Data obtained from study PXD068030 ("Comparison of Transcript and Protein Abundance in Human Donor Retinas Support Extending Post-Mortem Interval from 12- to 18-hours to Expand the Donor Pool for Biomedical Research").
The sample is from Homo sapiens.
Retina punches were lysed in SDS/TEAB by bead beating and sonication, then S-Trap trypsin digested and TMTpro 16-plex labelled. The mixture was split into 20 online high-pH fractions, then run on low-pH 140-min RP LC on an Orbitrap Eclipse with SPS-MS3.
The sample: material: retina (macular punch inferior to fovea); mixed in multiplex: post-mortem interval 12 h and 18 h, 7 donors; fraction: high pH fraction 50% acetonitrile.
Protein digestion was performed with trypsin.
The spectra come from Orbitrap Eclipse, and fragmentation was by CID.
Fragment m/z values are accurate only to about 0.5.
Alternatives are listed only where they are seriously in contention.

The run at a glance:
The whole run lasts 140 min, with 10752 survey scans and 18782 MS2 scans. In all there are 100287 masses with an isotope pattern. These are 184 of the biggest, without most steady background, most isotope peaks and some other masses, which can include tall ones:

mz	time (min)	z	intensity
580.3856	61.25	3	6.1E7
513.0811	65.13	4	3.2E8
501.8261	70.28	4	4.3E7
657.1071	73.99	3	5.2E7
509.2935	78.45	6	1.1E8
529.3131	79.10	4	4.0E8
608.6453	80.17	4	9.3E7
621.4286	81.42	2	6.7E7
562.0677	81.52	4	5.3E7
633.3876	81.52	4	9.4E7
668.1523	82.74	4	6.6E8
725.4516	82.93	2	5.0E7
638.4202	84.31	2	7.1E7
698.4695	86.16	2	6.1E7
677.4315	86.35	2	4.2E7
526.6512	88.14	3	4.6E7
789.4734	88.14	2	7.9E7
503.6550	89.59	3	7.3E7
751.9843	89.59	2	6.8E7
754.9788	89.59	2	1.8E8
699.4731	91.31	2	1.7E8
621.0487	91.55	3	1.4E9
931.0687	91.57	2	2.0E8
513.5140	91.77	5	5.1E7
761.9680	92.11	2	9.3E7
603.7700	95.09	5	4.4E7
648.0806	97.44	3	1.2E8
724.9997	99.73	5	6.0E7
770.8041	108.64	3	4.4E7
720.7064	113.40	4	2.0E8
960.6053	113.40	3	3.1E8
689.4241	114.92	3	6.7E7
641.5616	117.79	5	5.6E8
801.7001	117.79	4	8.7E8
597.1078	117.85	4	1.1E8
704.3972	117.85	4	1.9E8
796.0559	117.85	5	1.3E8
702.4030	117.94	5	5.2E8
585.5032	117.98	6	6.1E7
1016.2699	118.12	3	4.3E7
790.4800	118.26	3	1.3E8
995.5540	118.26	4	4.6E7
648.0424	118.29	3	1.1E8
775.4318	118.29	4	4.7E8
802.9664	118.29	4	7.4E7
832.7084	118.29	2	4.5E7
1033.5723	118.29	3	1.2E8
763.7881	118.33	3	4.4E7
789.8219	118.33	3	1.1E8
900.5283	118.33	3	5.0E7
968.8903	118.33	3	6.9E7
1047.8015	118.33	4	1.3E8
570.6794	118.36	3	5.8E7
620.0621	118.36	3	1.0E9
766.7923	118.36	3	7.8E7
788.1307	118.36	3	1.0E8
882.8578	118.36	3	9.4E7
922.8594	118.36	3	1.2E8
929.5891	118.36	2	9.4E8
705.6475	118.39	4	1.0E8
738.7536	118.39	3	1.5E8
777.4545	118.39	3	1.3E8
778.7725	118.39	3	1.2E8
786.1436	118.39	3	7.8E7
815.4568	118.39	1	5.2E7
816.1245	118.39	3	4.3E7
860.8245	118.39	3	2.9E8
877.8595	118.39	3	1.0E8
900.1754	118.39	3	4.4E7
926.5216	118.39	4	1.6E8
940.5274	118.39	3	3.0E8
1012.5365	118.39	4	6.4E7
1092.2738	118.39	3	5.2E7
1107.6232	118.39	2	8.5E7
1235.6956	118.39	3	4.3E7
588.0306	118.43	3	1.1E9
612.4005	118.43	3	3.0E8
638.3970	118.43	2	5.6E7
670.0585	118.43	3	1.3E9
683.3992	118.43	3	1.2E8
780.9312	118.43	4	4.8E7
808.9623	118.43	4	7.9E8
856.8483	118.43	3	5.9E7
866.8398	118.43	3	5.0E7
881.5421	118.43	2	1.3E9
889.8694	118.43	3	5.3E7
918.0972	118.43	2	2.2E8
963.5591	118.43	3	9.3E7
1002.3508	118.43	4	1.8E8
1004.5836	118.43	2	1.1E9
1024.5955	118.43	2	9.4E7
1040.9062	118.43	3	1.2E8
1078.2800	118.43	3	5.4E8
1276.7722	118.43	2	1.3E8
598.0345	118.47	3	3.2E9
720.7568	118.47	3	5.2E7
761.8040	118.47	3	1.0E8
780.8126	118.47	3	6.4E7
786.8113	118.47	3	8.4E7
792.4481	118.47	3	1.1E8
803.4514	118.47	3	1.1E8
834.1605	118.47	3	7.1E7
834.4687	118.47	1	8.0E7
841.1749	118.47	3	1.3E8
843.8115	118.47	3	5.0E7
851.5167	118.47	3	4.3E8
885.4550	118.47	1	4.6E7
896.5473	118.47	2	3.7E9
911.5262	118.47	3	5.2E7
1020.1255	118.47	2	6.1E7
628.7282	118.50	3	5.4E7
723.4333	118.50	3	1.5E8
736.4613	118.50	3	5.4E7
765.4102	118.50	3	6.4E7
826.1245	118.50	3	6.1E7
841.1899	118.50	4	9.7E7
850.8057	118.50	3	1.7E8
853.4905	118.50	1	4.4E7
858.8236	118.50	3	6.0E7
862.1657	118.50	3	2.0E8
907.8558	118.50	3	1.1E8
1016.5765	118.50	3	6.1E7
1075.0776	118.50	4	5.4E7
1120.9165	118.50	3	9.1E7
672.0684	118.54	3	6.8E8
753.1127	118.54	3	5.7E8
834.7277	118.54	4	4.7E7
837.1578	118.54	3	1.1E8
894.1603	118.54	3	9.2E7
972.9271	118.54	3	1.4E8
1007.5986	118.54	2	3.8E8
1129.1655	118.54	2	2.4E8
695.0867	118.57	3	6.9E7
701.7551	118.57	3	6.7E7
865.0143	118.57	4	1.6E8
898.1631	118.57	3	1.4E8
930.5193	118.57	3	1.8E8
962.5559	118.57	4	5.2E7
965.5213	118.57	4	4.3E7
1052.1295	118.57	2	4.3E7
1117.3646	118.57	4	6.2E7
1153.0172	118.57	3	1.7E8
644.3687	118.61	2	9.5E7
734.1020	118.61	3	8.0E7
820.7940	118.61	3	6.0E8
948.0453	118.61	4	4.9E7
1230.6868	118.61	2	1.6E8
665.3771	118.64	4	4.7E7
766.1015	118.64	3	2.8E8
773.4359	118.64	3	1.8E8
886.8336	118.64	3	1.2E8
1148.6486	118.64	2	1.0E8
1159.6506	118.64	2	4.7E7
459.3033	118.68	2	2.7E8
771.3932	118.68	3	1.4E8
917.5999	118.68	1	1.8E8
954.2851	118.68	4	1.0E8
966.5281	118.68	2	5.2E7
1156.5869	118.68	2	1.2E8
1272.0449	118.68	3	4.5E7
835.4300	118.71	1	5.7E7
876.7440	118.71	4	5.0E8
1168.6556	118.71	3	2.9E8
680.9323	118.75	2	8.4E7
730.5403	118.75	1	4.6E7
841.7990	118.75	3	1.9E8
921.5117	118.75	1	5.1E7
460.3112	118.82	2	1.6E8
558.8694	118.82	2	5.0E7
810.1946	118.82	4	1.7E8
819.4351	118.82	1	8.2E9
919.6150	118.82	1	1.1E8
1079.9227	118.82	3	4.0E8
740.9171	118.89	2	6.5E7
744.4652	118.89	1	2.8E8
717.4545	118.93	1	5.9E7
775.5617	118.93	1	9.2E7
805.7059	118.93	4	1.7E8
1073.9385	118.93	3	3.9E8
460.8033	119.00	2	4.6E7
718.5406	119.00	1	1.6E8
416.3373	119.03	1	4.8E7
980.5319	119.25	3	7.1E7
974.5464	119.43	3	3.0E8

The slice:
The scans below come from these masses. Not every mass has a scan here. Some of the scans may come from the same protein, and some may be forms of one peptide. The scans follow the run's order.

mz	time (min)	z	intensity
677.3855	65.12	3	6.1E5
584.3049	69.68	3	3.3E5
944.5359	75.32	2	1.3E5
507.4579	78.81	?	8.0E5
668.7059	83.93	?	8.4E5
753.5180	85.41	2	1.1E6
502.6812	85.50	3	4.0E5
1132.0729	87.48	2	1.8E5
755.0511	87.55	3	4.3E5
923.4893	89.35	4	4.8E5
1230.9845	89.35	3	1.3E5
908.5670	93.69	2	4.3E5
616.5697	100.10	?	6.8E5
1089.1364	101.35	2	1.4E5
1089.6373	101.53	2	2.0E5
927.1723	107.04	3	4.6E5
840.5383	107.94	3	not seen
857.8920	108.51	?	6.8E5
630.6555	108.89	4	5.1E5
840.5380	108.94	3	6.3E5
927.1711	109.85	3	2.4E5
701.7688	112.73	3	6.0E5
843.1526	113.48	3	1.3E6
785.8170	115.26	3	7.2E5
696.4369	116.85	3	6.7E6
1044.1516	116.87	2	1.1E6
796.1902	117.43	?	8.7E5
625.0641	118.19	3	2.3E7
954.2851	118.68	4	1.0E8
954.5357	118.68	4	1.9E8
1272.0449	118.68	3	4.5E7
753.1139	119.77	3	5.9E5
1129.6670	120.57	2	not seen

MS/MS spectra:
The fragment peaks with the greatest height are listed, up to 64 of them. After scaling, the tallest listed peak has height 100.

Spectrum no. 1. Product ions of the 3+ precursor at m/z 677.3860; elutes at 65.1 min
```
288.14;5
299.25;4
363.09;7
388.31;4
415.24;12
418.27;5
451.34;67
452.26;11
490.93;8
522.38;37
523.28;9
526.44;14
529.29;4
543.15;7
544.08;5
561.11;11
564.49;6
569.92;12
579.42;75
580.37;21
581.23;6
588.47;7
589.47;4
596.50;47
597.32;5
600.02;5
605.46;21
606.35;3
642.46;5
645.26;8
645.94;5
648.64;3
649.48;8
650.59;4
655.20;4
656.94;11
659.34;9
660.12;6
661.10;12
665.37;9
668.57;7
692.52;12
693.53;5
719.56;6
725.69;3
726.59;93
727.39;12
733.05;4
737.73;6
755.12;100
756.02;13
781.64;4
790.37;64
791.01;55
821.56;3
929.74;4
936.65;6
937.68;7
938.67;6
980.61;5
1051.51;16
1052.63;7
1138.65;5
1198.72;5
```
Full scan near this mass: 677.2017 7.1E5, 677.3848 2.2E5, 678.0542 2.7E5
Assignments: 451.34 (y1 +K[TMTpro]), 522.38 (y2 +A), 579.42 (y3 +G), 692.52 (y4 +L), 821.56 (y5 +E), 418.27 (b1 +[TMTpro]-L), 588.47 (b3 +VA), 980.61 (b6 +DNY), 1051.51 (b7 +A), 526.44 (b7^2), 1138.65 (b8 +S), 569.92 (b8^2), 605.46 (b9^2 +A), 726.59 (b11^2 +EL), 755.12 (b12^2 +G), 790.37 (b13^2 +A), 561.11 (b8-18^2), 596.50 (b9-18^2), 661.10 (b10-18^2), 452.26 (y1+i), 523.28 (y2+i), 580.37 (y3+i), 589.47 (b3+i), 693.53 (y4+i), 1052.63 (b7+i)
Proposed peptide: [TMTpro]-LVADNYASAELGAK[TMTpro]
Probability: 99%

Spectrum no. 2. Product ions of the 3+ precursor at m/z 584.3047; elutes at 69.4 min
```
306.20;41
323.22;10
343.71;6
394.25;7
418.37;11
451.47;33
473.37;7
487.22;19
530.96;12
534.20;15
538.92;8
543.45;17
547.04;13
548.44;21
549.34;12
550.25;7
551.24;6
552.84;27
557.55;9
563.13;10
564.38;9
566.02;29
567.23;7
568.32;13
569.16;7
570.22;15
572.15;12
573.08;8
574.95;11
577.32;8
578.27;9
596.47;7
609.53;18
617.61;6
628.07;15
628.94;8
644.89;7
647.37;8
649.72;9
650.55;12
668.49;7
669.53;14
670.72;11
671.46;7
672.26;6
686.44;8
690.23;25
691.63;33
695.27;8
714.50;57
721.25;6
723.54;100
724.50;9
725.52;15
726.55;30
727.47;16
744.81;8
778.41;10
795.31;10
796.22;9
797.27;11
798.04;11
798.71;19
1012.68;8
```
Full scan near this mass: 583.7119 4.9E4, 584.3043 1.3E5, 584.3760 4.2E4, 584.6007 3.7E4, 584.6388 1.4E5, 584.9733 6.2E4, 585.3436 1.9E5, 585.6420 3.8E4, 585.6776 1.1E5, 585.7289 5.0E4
Assignments: 306.20 (y2 +MR), 534.20 (y4 +ID), 647.37 (y5 +I), 778.41 (y6 +M), 418.37 (b1 +[TMTpro]-I), 686.44 (b3 +MH), 343.71 (b3^2), 394.25 (b4^2 +T), 487.22 (b6^2 +DA), 552.84 (b7^2 +M), 609.53 (b8^2 +I), 723.54 (b10^2 +ID), 668.49 (b3-18), 714.50 (b10-18^2)
Proposed peptide: [TMTpro]-IMHTDAMIIDMR
Probability: 99%

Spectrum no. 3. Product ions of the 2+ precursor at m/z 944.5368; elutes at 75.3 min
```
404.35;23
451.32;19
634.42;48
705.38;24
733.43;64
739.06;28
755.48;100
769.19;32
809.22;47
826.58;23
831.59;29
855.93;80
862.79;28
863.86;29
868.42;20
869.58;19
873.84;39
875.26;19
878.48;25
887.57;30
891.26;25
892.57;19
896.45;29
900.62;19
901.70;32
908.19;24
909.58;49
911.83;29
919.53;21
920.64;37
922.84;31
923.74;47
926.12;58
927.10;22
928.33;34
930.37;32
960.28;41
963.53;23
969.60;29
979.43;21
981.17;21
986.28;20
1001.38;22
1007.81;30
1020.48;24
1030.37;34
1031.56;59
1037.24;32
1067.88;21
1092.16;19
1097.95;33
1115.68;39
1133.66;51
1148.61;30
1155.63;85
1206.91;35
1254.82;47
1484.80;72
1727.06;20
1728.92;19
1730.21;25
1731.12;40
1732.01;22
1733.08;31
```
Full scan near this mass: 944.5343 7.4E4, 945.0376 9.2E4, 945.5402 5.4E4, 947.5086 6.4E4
Assignments: 755.48 (y7), 868.42 (y8 +L), 969.60 (y9 +T), 1155.63 (y10 +W), 1254.82 (y11 +V), 1484.80 (y13 +TE), 404.35 (b1 +[TMTpro]-V), 634.42 (b3 +TE), 733.43 (b4 +V), 919.53 (b5 +W), 1020.48 (b6 +T), 1133.66 (b7 +L), 1115.68 (b7-18), 705.38 (a4)
Proposed peptide: [TMTpro]-VTEVWTLPQVAGQR
Probability: 90%

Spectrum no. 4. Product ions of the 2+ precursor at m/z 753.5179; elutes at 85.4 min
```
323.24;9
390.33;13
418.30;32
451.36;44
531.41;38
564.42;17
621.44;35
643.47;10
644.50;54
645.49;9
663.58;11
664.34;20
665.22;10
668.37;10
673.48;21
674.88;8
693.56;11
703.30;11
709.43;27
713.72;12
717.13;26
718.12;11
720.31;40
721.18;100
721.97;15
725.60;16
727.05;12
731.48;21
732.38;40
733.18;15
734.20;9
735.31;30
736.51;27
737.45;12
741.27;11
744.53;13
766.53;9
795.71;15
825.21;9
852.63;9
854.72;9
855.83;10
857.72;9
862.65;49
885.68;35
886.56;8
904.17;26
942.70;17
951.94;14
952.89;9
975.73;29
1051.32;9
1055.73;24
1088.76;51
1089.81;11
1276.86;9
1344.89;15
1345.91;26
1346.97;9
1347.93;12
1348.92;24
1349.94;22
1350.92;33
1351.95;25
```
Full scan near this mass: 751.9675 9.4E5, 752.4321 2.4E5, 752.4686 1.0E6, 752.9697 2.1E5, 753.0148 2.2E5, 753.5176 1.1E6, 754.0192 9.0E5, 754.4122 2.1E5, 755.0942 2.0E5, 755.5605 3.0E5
Assignments: 451.36 (y1 +K[TMTpro]), 564.42 (y2 +L), 621.44 (y3 +G), 862.65 (y5 +LQ), 975.73 (y6 +I), 1088.76 (y7 +L), 418.30 (b1 +[TMTpro]-I), 531.41 (b2 +L), 644.50 (b3 +I), 885.68 (b5 +LQ), 942.70 (b6 +G), 1055.73 (b7 +L), 390.33 (a1), 744.53 (prec-18^2), 645.49 (b3+i), 886.56 (b5+i), 1089.81 (y7+i)
Proposed peptide: [TMTpro]-ILILQGLK[TMTpro]
Probability: 99%

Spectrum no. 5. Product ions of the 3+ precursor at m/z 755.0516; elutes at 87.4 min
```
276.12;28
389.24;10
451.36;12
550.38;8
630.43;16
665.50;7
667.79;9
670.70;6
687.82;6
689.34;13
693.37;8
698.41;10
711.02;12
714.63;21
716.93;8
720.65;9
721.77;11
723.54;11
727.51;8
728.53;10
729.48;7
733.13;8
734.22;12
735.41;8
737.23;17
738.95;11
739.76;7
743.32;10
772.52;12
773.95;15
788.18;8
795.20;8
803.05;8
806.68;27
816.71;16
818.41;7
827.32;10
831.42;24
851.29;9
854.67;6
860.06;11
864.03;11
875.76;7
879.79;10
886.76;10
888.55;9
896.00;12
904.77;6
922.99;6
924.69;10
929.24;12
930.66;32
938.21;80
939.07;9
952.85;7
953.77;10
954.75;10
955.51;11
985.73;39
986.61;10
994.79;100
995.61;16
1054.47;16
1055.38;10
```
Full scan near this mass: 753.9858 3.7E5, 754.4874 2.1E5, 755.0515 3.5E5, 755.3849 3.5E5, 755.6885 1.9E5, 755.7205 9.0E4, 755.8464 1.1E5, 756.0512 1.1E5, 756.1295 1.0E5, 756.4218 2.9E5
Assignments: 276.12 (y2 +PC[Carbamidomethyl]), 389.24 (y3 +L), 689.34 (y7), 818.41 (y8 +E), 772.52 (b5), 630.43 (b11^2), 723.54 (b12^2 +W), 788.18 (b13^2 +E), 816.71 (b14^2 +G), 860.06 (b15^2 +S), 888.55 (b16^2 +G), 938.21 (b17^2 +V), 994.79 (b18^2 +L), 714.63 (b12-18^2), 929.24 (b17-18^2), 985.73 (b18-18^2)
Proposed peptide: [TMTpro]-SLGPLGGGSQTWEGSGVLPC[Carbamidomethyl]
Probability: 90%

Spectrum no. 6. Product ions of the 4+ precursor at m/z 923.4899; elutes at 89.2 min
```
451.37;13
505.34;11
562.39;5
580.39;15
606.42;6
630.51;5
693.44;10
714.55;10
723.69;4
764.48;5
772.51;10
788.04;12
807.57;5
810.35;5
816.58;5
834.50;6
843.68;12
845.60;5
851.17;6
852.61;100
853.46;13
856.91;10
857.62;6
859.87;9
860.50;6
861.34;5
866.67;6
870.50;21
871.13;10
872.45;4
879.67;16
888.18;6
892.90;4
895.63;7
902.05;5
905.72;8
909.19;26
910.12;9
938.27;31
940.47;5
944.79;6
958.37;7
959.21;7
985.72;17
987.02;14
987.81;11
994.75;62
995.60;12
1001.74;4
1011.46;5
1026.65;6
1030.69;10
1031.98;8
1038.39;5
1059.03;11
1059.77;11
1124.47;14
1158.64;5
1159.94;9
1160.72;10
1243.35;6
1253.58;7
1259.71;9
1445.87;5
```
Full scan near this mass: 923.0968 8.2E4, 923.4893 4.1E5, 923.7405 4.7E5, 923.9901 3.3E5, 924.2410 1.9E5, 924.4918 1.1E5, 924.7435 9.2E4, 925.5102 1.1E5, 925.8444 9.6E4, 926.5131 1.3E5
Relative to scan 5, the neutral mass is about 1427.80 Da heavier. Recurring here: scan 5's b5, b13^2, b15^2, b17^2 and b18^2.
Assignments: 451.37 (y1 +K[TMTpro]), 580.39 (y2 +E), 693.44 (y3 +L), 764.48 (y4 +A), 852.61 (y13^2), 909.19 (y14^2 +L), 987.02 (y16^2 +GV), 1059.03 (y18^2 +GS), 505.34 (b2 +[TMTpro]-SL), 772.51 (b5 +GPL), 1158.64 (b10), 1259.71 (b11 +T), 1445.87 (b12 +W), 788.04 (b13^2 +E), 859.87 (b15^2 +GS), 938.27 (b17^2 +GV), 994.75 (b18^2 +L), 879.67 (b16-18^2), 985.72 (b18-18^2), 1030.69 (y17^2 or b9)
Proposed peptide: [TMTpro]-SLGPLGGGSQTWEGSGVLPC[Carbamidomethyl]VGTPAEQALEK[TMTpro]
Probability: 99%

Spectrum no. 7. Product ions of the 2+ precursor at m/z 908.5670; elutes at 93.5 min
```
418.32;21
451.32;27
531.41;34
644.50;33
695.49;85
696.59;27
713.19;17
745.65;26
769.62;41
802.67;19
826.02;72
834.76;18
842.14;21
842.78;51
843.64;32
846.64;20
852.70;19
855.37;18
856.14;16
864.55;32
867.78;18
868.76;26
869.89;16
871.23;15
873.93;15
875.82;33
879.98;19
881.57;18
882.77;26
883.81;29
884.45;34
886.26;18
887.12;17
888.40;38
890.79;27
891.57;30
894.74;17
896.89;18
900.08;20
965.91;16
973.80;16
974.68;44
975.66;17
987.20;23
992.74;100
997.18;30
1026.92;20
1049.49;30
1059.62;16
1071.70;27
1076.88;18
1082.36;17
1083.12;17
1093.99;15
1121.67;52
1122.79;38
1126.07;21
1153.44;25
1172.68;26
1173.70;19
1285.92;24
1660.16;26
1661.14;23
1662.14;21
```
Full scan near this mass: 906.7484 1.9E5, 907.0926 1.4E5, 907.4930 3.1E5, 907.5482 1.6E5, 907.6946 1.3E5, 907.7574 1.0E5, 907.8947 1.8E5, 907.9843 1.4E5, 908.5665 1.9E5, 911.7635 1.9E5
Assignments: 451.32 (y1 +K[TMTpro]), 695.49 (y3 +PF), 1071.70 (y6 +TQF), 1172.68 (y7 +T), 1285.92 (y8 +L), 418.32 (b1 +[TMTpro]-L), 531.41 (b2 +L), 644.50 (b3 +L), 745.65 (b4 +T), 846.64 (b5 +T), 974.68 (b6 +Q), 1121.67 (b7 +F), 696.59 (y3+i), 975.66 (b6+i), 1122.79 (b7+i), 1173.70 (y7+i)
Proposed peptide: [TMTpro]-LLLTTQFPFK[TMTpro]
Probability: 99%

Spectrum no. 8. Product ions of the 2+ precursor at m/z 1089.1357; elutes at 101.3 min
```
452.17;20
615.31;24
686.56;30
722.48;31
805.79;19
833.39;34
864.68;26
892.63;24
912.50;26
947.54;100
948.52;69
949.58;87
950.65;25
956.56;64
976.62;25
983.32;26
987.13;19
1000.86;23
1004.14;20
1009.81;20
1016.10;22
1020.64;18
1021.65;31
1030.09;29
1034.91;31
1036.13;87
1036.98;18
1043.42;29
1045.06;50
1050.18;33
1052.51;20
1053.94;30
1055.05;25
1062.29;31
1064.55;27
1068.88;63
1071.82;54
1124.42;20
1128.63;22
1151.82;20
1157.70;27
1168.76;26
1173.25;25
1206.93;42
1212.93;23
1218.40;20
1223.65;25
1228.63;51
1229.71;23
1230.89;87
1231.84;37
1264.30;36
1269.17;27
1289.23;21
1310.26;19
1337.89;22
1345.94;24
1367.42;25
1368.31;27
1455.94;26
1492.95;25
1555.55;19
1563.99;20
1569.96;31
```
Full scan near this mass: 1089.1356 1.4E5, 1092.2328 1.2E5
Assignments: 722.48 (y4), 892.63 (y6 +GL), 949.58 (y7 +G), 1020.64 (y8 +A), 1230.89 (y10 +PL), 452.17 (b1 +[TMTpro]-F), 615.31 (b2 +Y), 833.39 (b4 +AF), 947.54 (b5 +N), 1157.70 (b7 +PL), 1228.63 (b8 +A), 1455.94 (b11 +GGL), 948.52 (b5+i), 950.65 (y7+i), 1229.71 (b8+i), 1231.84 (y10+i)
Proposed peptide: [TMTpro]-FYAFNPLAGGLLTGK[TMTpro]
Probability: 99%

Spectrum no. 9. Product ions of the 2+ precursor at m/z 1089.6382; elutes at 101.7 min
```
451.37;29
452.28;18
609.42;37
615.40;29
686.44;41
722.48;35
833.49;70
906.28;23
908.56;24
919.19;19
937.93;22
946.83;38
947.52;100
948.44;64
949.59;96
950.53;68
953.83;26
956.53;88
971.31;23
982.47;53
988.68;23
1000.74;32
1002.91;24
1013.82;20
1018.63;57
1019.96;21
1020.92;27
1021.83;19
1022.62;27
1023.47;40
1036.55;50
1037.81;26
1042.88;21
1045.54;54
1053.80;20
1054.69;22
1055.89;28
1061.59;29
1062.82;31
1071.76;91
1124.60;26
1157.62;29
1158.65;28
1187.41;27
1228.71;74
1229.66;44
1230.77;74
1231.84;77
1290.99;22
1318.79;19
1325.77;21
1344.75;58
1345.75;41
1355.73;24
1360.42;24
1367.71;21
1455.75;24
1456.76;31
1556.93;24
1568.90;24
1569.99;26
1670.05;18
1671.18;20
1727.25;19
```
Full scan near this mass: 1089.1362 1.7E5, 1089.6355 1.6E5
Assignments: 451.37 (y1 +K[TMTpro]), 609.42 (y3 +TG), 722.48 (y4 +L), 949.59 (y7 +GGL), 1230.77 (y10 +PLA), 1344.75 (y11 +N), 452.28 (b1 +[TMTpro]-F), 615.40 (b2 +Y), 686.44 (b3 +A), 833.49 (b4 +F), 947.52 (b5 +N), 1157.62 (b7 +PL), 1228.71 (b8 +A), 1455.75 (b11 +GGL), 1568.90 (b12 +L), 1670.05 (b13 +T), 1325.77 (b10-17), 948.44 (b5+i), 950.53 (y7+i), 1229.66 (b8+i), 1345.75 (y11+i), 1569.99 (b12+i), 1671.18 (b13+i)
Proposed peptide: [TMTpro]-FYAFNPLAGGLLTGK[TMTpro] isolated at M+1
Probability: 99%

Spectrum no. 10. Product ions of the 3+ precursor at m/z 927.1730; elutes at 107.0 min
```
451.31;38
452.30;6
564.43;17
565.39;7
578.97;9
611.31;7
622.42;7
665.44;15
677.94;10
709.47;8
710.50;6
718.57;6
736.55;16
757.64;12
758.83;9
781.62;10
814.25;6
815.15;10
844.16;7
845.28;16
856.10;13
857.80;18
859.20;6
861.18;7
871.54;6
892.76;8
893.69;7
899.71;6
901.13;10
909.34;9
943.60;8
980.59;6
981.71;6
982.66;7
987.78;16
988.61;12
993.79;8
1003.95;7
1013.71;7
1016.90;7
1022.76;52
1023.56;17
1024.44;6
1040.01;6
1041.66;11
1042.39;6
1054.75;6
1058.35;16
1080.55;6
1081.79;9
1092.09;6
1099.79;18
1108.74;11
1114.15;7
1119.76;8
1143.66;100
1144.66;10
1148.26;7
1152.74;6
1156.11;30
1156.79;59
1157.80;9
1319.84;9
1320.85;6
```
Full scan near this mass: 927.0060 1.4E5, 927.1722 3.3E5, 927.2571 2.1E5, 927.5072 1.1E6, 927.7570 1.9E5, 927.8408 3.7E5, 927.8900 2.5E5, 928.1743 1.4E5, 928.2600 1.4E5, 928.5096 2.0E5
Assignments: 451.31 (y1 +K[TMTpro]), 564.43 (y2 +L), 665.44 (y3 +T), 736.55 (y4 +A), 899.71 (y5 +Y), 757.64 (b4), 943.60 (b5 +W), 1156.79 (b7 +NV), 578.97 (b7^2), 1319.84 (b8 +Y), 1022.76 (b14^2), 1058.35 (b15^2 +A), 1108.74 (b16^2 +T), 718.57 (y4-18), 1099.79 (b16-18^2), 1156.11 (b17-18^2), 452.30 (y1+i), 565.39 (y2+i), 1157.80 (b7+i), 1320.85 (b8+i)
Proposed peptide: [TMTpro]-LILLWNVYGDC[Carbamidomethyl]DNYATLK[TMTpro]
Probability: 99%

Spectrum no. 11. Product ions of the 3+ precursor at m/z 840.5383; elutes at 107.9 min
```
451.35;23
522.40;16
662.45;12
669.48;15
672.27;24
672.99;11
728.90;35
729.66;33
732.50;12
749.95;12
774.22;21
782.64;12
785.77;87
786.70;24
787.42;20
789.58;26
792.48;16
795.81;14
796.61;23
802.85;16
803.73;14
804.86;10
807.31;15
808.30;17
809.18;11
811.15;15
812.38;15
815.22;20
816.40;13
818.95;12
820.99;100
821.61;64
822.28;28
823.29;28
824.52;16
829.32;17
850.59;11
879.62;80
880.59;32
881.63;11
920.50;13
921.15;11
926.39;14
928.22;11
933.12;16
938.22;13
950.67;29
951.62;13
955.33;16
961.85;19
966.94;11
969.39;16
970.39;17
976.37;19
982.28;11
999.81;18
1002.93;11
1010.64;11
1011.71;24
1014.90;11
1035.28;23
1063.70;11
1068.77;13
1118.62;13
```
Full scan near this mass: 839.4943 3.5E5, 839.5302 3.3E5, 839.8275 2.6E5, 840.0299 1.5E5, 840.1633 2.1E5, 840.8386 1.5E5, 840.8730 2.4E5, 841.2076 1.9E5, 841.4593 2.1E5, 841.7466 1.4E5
Assignments: 451.35 (y1 +K[TMTpro]), 522.40 (y2 +A), 669.48 (y3 +F), 782.64 (y4 +L), 879.62 (y5 +P), 950.67 (y6 +A), 1063.70 (y7 +I), 850.59 (b2 +[TMTpro]-K[TMTpro]I), 728.90 (b8^2), 785.77 (b9^2 +I), 820.99 (b10^2 +A), 926.39 (b12^2 +PL), 999.81 (b13^2 +F), 1035.28 (b14^2 +A), 880.59 (y5+i), 951.62 (y6+i)
Proposed peptide: [TMTpro]-K[TMTpro]IPPPMAIIAPLFAK[TMTpro]
Probability: 99%

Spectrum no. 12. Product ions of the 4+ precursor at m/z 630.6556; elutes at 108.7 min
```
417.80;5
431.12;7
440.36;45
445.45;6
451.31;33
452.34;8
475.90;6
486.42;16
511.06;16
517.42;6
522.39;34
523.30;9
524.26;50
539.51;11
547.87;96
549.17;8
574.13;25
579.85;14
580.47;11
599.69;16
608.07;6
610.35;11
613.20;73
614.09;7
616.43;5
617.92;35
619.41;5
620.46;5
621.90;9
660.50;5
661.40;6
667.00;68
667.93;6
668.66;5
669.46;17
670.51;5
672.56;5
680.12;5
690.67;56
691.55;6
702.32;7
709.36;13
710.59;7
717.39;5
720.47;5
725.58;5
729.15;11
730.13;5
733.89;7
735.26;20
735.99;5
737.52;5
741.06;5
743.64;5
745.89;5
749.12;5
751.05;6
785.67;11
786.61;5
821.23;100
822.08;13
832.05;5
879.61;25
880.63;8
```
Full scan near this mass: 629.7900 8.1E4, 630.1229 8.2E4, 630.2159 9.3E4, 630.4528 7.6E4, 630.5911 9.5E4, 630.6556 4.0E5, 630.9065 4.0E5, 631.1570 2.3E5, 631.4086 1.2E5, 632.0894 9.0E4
The same neutral mass as scan 11, at another charge. The peaks in common include scan 11's b8^2, b9^2, b10^2, y1, y2, y3 and y5.
Assignments: 451.31 (y1 +K[TMTpro]), 522.39 (y2 +A), 669.46 (y3 +F), 879.61 (y5 +PL), 440.36 (y5^2), 737.52 (b1 +[TMTpro]-K[TMTpro]), 729.15 (b8^2), 785.67 (b9^2 +I), 821.23 (b10^2 +A), 452.34 (y1+i), 523.30 (y2+i), 670.51 (y3+i), 880.63 (y5+i)
Proposed peptide: [TMTpro]-K[TMTpro]IPPPMAIIAPLFAK[TMTpro]
Probability: 99%

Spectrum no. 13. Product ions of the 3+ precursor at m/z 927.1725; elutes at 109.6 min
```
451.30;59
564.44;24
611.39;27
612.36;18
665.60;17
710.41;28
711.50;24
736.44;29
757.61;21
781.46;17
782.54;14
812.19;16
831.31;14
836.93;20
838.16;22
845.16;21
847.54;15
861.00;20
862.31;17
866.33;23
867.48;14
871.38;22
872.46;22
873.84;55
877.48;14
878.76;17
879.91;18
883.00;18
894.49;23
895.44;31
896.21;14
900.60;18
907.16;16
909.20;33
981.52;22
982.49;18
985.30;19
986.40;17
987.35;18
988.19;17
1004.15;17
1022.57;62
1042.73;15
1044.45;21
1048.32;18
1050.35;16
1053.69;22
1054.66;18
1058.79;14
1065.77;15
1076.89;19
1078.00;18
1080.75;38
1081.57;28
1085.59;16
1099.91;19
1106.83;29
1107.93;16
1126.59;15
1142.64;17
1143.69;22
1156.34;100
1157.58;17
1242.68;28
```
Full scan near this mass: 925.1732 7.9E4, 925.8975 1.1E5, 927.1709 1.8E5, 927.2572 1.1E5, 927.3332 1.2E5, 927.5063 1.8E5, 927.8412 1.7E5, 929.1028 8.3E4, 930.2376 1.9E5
The same precursor as scan 10, but 3 min later. The peaks in common include that scan's b4, b14^2, y1, y2, y3 and y4.
Assignments: 451.30 (y1 +K[TMTpro]), 564.44 (y2 +L), 665.60 (y3 +T), 736.44 (y4 +A), 757.61 (b4), 1022.57 (b14^2), 1156.34 (b17-18^2)
Proposed peptide: [TMTpro]-LILLWNVYGDC[Carbamidomethyl]DNYATLK[TMTpro]
Probability: 90%

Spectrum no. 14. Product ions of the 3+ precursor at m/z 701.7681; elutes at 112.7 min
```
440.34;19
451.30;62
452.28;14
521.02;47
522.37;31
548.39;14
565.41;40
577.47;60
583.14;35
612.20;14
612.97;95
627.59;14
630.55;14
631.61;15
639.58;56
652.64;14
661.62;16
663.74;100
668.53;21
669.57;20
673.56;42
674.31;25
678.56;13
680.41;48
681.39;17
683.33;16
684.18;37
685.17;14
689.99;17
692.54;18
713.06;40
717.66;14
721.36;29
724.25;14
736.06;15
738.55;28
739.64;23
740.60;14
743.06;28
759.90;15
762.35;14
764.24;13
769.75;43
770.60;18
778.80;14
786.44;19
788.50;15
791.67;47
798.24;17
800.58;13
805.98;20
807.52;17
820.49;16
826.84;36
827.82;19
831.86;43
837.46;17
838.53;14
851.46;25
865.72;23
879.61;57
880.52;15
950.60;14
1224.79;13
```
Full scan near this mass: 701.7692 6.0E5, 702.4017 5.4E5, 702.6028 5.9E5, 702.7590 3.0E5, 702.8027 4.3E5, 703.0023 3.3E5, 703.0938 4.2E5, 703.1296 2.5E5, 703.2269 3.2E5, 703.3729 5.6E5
Relative to scan 11, this peptide measures about 416.31 Da lighter. Shared peaks include that scan's y1, y2, y5 and y6. Moved by the same mass, divided by the ion's charge: scan 11's b8^2 to 521.02 (b7^2 here), b9^2 to 577.47 (b8^2 here), b10^2 to 612.97 (b9^2 here), b13^2 to 791.67 (b12^2 here), b14^2 to 826.84 (b13^2 here).
Assignments: 451.30 (y1 +K[TMTpro]), 522.37 (y2 +A), 879.61 (y5 +PLF), 440.34 (y5^2), 950.60 (y6 +A), 521.02 (b7^2), 577.47 (b8^2 +I), 1224.79 (b9 +A), 612.97 (b9^2), 661.62 (b10^2 +P), 791.67 (b12^2 +LF), 826.84 (b13^2 +A), 452.28 (y1+i), 880.52 (y5+i)
Proposed peptide: [TMTpro]-IPPPM[Oxidation]AIIAPLFAK[TMTpro]
Probability: 90%

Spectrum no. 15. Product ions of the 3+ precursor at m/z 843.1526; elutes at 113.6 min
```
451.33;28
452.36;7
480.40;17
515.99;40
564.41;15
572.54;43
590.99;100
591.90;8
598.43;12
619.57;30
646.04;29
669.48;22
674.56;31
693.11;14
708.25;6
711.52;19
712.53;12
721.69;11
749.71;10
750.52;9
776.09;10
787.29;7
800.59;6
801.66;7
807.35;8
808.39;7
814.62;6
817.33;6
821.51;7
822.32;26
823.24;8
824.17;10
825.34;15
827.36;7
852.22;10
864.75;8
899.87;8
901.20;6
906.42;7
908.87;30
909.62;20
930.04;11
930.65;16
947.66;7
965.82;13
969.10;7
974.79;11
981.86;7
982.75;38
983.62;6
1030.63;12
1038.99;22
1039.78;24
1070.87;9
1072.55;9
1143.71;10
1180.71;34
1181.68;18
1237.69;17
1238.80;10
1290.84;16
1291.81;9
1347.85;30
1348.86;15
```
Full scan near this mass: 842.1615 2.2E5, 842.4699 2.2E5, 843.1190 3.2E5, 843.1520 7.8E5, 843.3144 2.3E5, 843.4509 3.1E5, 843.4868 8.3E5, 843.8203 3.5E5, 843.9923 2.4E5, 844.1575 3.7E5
Assignments: 451.33 (y1 +K[TMTpro]), 598.43 (y2 +F), 669.48 (y3 +A), 800.59 (y4 +M), 1180.71 (y7 +PPW), 590.99 (y7^2), 1237.69 (y8 +G), 619.57 (y8^2), 693.11 (y9^2 +F), 749.71 (y10^2 +I), 1030.63 (b7), 515.99 (b7^2), 1143.71 (b8 +I), 572.54 (b8^2), 1290.84 (b9 +F), 646.04 (b9^2), 1347.85 (b10 +G), 674.56 (b10^2), 864.75 (b13^2 +PPW), 930.04 (b14^2 +M), 965.82 (b15^2 +A), 1038.99 (b16^2 +F), 452.36 (y1+i), 1181.68 (y7+i), 1238.80 (y8+i), 1291.81 (b9+i), 1348.86 (b10+i)
Proposed peptide: [TMTpro]-TQLVNVAIFGPPWMAFK[TMTpro]
Probability: 99%

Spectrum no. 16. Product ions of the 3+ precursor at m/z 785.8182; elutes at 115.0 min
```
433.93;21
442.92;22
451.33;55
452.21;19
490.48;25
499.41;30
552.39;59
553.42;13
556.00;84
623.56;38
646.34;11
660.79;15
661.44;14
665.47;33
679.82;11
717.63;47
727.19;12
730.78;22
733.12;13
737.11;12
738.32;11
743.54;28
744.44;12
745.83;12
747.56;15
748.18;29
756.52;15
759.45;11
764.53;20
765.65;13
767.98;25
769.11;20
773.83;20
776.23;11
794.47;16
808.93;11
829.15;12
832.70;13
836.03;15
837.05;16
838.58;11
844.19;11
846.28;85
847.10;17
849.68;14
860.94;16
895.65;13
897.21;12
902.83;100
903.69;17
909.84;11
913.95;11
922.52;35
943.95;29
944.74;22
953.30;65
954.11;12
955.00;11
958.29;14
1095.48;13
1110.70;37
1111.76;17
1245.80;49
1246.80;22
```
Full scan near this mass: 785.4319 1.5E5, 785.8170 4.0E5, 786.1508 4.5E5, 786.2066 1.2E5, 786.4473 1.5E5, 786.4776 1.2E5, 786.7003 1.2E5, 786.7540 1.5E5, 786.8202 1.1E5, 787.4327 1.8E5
Assignments: 451.33 (y1 +K[TMTpro]), 552.39 (y2 +T), 665.47 (y3 +L), 794.47 (y4 +E), 922.52 (y5 +Q), 1245.80 (y8 +PLL), 623.56 (y8^2), 646.34 (b3 +[TMTpro]-MPL), 442.92 (b5^2 +HT), 499.41 (b6^2 +I), 1110.70 (b7 +I), 556.00 (b7^2), 717.63 (b10^2 +PLL), 846.28 (b12^2 +QE), 902.83 (b13^2 +L), 953.30 (b14^2 +T), 837.05 (b12-18^2), 452.21 (y1+i), 553.42 (y2+i), 1111.76 (b7+i), 1246.80 (y8+i)
Proposed peptide: [TMTpro]-MPLHTIIPLLQELTK[TMTpro]
Probability: 99%

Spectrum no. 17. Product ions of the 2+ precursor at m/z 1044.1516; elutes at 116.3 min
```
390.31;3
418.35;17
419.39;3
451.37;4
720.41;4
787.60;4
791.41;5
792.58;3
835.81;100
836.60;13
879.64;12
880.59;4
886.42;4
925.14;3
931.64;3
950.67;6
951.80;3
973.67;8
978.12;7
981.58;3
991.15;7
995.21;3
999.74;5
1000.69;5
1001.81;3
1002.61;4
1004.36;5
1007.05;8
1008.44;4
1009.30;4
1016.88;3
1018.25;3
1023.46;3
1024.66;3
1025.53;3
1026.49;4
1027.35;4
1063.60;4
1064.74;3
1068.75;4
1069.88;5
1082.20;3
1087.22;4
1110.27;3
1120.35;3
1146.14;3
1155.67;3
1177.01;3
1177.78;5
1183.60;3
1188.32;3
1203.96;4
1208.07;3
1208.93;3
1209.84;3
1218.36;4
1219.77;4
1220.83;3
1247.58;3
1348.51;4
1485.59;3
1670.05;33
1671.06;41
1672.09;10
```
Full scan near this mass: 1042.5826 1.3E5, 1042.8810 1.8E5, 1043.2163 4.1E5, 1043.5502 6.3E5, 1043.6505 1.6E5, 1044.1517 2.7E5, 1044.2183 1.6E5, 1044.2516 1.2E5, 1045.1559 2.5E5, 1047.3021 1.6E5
Against scan 14, this peptide measures about 15.99 Da lighter. Shared peaks include that scan's y1, y5 and y6. Moved by the same mass: scan 14's b9 to 1208.93.
Assignments: 451.37 (y1 +K[TMTpro]), 879.64 (y5), 950.67 (y6 +A), 1063.60 (y7 +I), 1177.01 (y8 +I), 1670.05 (y13), 835.81 (y13^2), 418.35 (b1 +[TMTpro]-I), 1024.66 (b7), 1208.93 (b9 +IA), 390.31 (a1), 419.39 (b1+i), 880.59 (y5+i), 951.80 (y6+i), 1025.53 (b7+i), 1064.74 (y7+i), 1671.06 (y13+i)
Proposed peptide: [TMTpro]-IPPPMAIIAPLFAK[TMTpro]
Probability: 99%

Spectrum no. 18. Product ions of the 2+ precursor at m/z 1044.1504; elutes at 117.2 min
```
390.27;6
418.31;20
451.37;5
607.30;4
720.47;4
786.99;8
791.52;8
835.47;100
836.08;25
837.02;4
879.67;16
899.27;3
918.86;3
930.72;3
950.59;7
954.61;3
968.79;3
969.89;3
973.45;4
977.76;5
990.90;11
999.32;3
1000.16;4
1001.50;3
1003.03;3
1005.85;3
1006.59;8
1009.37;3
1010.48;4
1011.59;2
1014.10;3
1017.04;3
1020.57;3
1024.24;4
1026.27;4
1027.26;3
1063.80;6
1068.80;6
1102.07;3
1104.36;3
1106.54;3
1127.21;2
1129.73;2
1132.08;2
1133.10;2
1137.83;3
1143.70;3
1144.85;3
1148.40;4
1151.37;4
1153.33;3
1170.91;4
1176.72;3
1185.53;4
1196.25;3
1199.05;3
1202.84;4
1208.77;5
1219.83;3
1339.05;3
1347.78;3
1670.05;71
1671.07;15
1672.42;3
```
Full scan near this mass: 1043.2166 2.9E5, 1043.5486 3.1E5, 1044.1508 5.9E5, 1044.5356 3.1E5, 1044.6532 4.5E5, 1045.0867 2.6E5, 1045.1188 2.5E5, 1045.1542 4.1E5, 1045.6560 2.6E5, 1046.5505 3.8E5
Same precursor as scan 17. Recurring here: scan 17's b9, y1, y5, y6, y7, y8, y13 and y13^2.
Assignments: 451.37 (y1 +K[TMTpro]), 879.67 (y5), 950.59 (y6 +A), 1063.80 (y7 +I), 1176.72 (y8 +I), 786.99 (y12^2), 1670.05 (y13 +P), 835.47 (y13^2), 418.31 (b1 +[TMTpro]-I), 1137.83 (b8), 1208.77 (b9 +A), 1006.59 (b7-18), 390.27 (a1), 1671.07 (y13+i)
Proposed peptide: [TMTpro]-IPPPMAIIAPLFAK[TMTpro]
Probability: 99%

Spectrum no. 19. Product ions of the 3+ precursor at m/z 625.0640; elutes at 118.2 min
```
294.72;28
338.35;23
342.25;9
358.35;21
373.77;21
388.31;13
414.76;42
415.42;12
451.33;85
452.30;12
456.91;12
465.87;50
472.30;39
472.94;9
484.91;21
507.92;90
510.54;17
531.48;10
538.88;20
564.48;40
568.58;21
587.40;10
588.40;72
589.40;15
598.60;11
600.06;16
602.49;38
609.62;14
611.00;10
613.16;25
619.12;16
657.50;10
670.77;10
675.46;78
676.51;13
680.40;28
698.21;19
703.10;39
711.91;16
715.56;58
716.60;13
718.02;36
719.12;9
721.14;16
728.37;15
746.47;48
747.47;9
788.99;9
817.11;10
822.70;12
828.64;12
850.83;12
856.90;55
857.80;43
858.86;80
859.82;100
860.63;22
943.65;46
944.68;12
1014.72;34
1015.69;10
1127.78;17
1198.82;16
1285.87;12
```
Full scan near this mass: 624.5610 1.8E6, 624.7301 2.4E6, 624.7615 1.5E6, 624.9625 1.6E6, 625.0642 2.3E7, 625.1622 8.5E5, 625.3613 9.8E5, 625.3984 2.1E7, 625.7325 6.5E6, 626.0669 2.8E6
Assignments: 451.33 (y1 +K[TMTpro]), 588.40 (y2 +H), 294.72 (y2^2), 675.46 (y3 +S), 338.35 (y3^2), 746.47 (y4 +A), 373.77 (y4^2), 465.87 (y6^2 +AL), 531.48 (b2 +[TMTpro]-LL), 602.49 (b3 +A), 715.56 (b4 +L), 828.64 (b5 +L), 943.65 (b6 +D), 472.30 (b6^2), 1014.72 (b7 +A), 507.92 (b7^2), 1127.78 (b8 +L), 564.48 (b8^2), 1198.82 (b9 +A), 600.06 (b9^2), 1285.87 (b10 +S), 711.91 (b11^2 +H), 703.10 (b11-18^2), 619.12 (prec-18^3), 452.30 (y1+i), 589.40 (y2+i), 676.51 (y3+i), 716.60 (b4+i), 747.47 (y4+i), 944.68 (b6+i), 1015.69 (b7+i)
Proposed peptide: [TMTpro]-LLALLDALASHK[TMTpro]
Probability: 99%

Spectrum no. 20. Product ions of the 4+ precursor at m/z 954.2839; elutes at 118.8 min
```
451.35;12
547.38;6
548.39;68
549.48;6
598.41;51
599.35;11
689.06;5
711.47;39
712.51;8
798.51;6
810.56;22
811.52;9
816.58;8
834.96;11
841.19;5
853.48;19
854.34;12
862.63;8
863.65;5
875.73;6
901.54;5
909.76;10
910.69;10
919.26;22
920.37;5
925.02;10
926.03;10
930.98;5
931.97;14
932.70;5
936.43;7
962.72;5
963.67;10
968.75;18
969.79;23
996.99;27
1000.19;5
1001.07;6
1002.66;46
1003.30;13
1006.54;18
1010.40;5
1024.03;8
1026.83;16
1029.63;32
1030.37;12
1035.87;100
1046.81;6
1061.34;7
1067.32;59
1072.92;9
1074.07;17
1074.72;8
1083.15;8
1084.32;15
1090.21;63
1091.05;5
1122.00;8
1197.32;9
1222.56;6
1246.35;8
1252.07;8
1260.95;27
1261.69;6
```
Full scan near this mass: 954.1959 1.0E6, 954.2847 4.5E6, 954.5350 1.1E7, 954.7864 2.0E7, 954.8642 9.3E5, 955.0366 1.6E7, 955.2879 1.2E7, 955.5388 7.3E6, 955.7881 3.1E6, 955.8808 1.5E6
Assignments: 451.35 (y1 +K[TMTpro]), 598.41 (y2 +F), 711.47 (y3 +I), 548.39 (y7^2), 963.67 (y14^2), 816.58 (b5), 909.76 (b14^2), 1083.15 (b17^2 +AEF), 1246.35 (b20^2 +NLV), 1074.07 (b17-18^2), 599.35 (y2+i), 712.51 (y3+i)
Proposed peptide: [TMTpro]-VADILTQLLQTDDSAEFNLVNNALLSIFK[TMTpro]
Probability: 90%

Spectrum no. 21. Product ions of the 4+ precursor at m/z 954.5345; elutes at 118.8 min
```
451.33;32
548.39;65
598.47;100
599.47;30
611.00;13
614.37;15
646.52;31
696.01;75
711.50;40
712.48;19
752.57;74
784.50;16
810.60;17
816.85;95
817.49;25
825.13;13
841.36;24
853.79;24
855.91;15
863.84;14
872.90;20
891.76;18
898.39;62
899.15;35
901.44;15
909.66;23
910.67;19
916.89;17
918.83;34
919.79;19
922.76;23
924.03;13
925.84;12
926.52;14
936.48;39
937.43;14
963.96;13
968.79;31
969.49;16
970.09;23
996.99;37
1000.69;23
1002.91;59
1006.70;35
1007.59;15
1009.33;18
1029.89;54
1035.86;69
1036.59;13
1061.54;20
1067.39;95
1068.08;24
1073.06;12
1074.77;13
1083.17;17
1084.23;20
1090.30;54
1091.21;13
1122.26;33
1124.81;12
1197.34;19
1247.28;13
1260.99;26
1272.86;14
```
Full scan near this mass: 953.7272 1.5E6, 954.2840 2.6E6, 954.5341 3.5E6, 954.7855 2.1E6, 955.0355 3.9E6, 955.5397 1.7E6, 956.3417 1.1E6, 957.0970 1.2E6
Assignments: 451.33 (y1 +K[TMTpro]), 598.47 (y2 +F), 711.50 (y3 +I), 548.39 (y7^2), 963.96 (y14^2), 909.66 (b14^2), 1083.17 (b17^2 +AEF), 1000.69 (b16-18^2), 599.47 (y2+i), 712.48 (y3+i)
Proposed peptide: [TMTpro]-VADILTQLLQTDDSAEFNLVNNALLSIFK[TMTpro] isolated at M+1
Probability: 65%
Next best: [TMTpro]-VADILTQLLQTDDSAEFNLVNN[Deamidated]ALLSIFK[TMTpro] (10%); [TMTpro]-VADILTQLLQTDDSAEFNLVN[Deamidated]NALLSIFK[TMTpro] (10%); [TMTpro]-VADILTQLLQTDDSAEFN[Deamidated]LVNNALLSIFK[TMTpro] (5%)
Deamidation and a 13C precursor both add about 1 Da.

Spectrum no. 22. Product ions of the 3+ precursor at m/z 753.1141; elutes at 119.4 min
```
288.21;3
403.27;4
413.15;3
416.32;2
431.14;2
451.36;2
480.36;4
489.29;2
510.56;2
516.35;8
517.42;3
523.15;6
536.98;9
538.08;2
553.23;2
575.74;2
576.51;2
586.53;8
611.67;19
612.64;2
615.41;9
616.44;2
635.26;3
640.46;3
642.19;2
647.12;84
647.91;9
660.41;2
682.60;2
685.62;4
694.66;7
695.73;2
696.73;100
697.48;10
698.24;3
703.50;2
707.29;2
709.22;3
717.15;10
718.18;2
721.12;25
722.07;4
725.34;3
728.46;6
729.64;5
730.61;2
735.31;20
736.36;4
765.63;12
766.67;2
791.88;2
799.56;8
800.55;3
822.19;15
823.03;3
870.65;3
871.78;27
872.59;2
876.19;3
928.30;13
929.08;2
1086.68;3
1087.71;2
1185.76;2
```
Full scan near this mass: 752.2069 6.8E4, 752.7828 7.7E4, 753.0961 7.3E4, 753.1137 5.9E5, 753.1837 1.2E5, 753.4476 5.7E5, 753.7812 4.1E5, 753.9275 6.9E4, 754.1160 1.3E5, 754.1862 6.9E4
Assignments: 288.21 (y2 +LR), 403.27 (y3 +D), 516.35 (y4 +I), 615.41 (y5 +V), 728.46 (y6 +L), 799.56 (y7 +A), 870.65 (y8 +A), 1086.68 (y10 +DT), 1185.76 (y11 +V), 703.50 (b3 +[TMTpro]-LVW), 536.98 (b6^2 +QQL), 765.63 (b11^2), 822.19 (b12^2 +L), 871.78 (b13^2 +V), 928.30 (b14^2 +I), 721.12 (b10-18^2), 616.44 (y5+i), 800.55 (y7+i), 1087.71 (y10+i)
Proposed peptide: [TMTpro]-LVWQQLVDTAALVIDLR
Probability: 90%

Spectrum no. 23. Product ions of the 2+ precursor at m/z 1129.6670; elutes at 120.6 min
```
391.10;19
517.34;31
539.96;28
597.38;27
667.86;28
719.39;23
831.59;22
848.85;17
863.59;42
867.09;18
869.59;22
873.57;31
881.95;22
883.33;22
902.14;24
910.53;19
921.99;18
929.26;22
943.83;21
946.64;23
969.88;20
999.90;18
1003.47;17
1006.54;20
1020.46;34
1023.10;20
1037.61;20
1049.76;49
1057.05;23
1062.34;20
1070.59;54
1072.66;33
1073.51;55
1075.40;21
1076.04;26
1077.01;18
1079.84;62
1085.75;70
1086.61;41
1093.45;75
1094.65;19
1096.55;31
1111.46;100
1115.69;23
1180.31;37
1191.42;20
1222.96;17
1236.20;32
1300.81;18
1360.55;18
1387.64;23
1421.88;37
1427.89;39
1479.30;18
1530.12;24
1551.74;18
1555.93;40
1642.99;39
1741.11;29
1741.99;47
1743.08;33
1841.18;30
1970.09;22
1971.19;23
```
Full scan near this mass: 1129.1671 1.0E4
Assignments: 1086.61 (y10), 1741.11 (y15), 517.34 (b2 +[TMTpro]-LV), 831.59 (b4 +WQ), 1072.66 (b6 +QL), 1642.99 (b12), 1741.99 (b13 +V), 1970.09 (b15 +ID), 597.38 (y5-18), 1743.08 (b13+i), 1971.19 (b15+i)
Proposed peptide: [TMTpro]-LVWQQLVDTAALVIDLR isolated at M+1
Probability: 65%

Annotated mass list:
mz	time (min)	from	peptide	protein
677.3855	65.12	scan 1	[TMTpro]-LVADNYASAELGAK[TMTpro]	RBP3
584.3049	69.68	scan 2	[TMTpro]-IMHTDAMIIDMR	RBP3
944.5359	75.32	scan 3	[TMTpro]-VTEVWTLPQVAGQR	RBP3
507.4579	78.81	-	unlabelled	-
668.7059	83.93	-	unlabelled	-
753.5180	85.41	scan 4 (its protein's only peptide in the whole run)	[TMTpro]-ILILQGLK[TMTpro]	WDR3 (rests on one peptide)
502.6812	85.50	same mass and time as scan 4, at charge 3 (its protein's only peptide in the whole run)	[TMTpro]-ILILQGLK[TMTpro]	WDR3 (rests on one peptide)
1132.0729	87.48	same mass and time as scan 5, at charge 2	[TMTpro]-SLGPLGGGSQTWEGSGVLPC[Carbamidomethyl]	RBP3
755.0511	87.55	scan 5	[TMTpro]-SLGPLGGGSQTWEGSGVLPC[Carbamidomethyl]	RBP3
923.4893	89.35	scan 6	[TMTpro]-SLGPLGGGSQTWEGSGVLPC[Carbamidomethyl]VGTPAEQALEK[TMTpro]	RBP3
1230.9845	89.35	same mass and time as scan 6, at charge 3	[TMTpro]-SLGPLGGGSQTWEGSGVLPC[Carbamidomethyl]VGTPAEQALEK[TMTpro]	RBP3
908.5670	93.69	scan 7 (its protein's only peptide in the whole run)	[TMTpro]-LLLTTQFPFK[TMTpro]	ORC3 (rests on one peptide)
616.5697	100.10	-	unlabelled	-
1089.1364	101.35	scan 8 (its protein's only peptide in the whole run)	[TMTpro]-FYAFNPLAGGLLTGK[TMTpro]	AKR7A3 (rests on one peptide)
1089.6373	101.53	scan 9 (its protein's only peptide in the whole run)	[TMTpro]-FYAFNPLAGGLLTGK[TMTpro] isolated at M+1	AKR7A3 (rests on one peptide)
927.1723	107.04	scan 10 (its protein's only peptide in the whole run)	[TMTpro]-LILLWNVYGDC[Carbamidomethyl]DNYATLK[TMTpro]	SNRNP40 (rests on one peptide)
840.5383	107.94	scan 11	[TMTpro]-K[TMTpro]IPPPMAIIAPLFAK[TMTpro]	RRH
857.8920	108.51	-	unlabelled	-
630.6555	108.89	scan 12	[TMTpro]-K[TMTpro]IPPPMAIIAPLFAK[TMTpro]	RRH
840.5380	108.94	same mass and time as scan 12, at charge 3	[TMTpro]-K[TMTpro]IPPPMAIIAPLFAK[TMTpro]	RRH
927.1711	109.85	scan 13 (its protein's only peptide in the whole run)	[TMTpro]-LILLWNVYGDC[Carbamidomethyl]DNYATLK[TMTpro]	SNRNP40 (rests on one peptide)
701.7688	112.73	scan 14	[TMTpro]-IPPPM[Oxidation]AIIAPLFAK[TMTpro]	RRH
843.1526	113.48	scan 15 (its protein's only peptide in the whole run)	[TMTpro]-TQLVNVAIFGPPWMAFK[TMTpro]	MCAM (rests on one peptide)
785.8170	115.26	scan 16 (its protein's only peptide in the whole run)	[TMTpro]-MPLHTIIPLLQELTK[TMTpro]	WDR43 (rests on one peptide)
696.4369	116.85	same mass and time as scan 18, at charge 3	[TMTpro]-IPPPMAIIAPLFAK[TMTpro]	RRH
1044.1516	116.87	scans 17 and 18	[TMTpro]-IPPPMAIIAPLFAK[TMTpro]	RRH
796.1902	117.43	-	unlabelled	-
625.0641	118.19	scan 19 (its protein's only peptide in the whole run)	[TMTpro]-LLALLDALASHK[TMTpro]	VIRMA (rests on one peptide)
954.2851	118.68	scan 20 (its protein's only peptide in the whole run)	[TMTpro]-VADILTQLLQTDDSAEFNLVNNALLSIFK[TMTpro]	API5 (rests on one peptide)
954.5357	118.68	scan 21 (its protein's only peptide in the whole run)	[TMTpro]-VADILTQLLQTDDSAEFNLVNNALLSIFK[TMTpro] isolated at M+1 (uncertain)	API5 (rests on one peptide)
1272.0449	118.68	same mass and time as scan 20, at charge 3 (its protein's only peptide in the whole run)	[TMTpro]-VADILTQLLQTDDSAEFNLVNNALLSIFK[TMTpro]	API5 (rests on one peptide)
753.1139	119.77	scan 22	[TMTpro]-LVWQQLVDTAALVIDLR	RBP3
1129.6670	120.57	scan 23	[TMTpro]-LVWQQLVDTAALVIDLR isolated at M+1 (uncertain)	RBP3, if the peptide is right

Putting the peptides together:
- Scans 1, 2, 3, 5, 6 and 22: 6 peptides of Retinol-binding protein 3 (RBP3, P10745). These scans cover residues 285-315, 767-783, 820-833, 947-960 and 1071-1082 of its 1247 residues. Scan 23 may belong here too.
- Scans 11, 12, 14, 17 and 18: 2 peptides of Visual pigment-like receptor peropsin (RRH, O14718). These scans cover residues 270-284 of its 337 residues.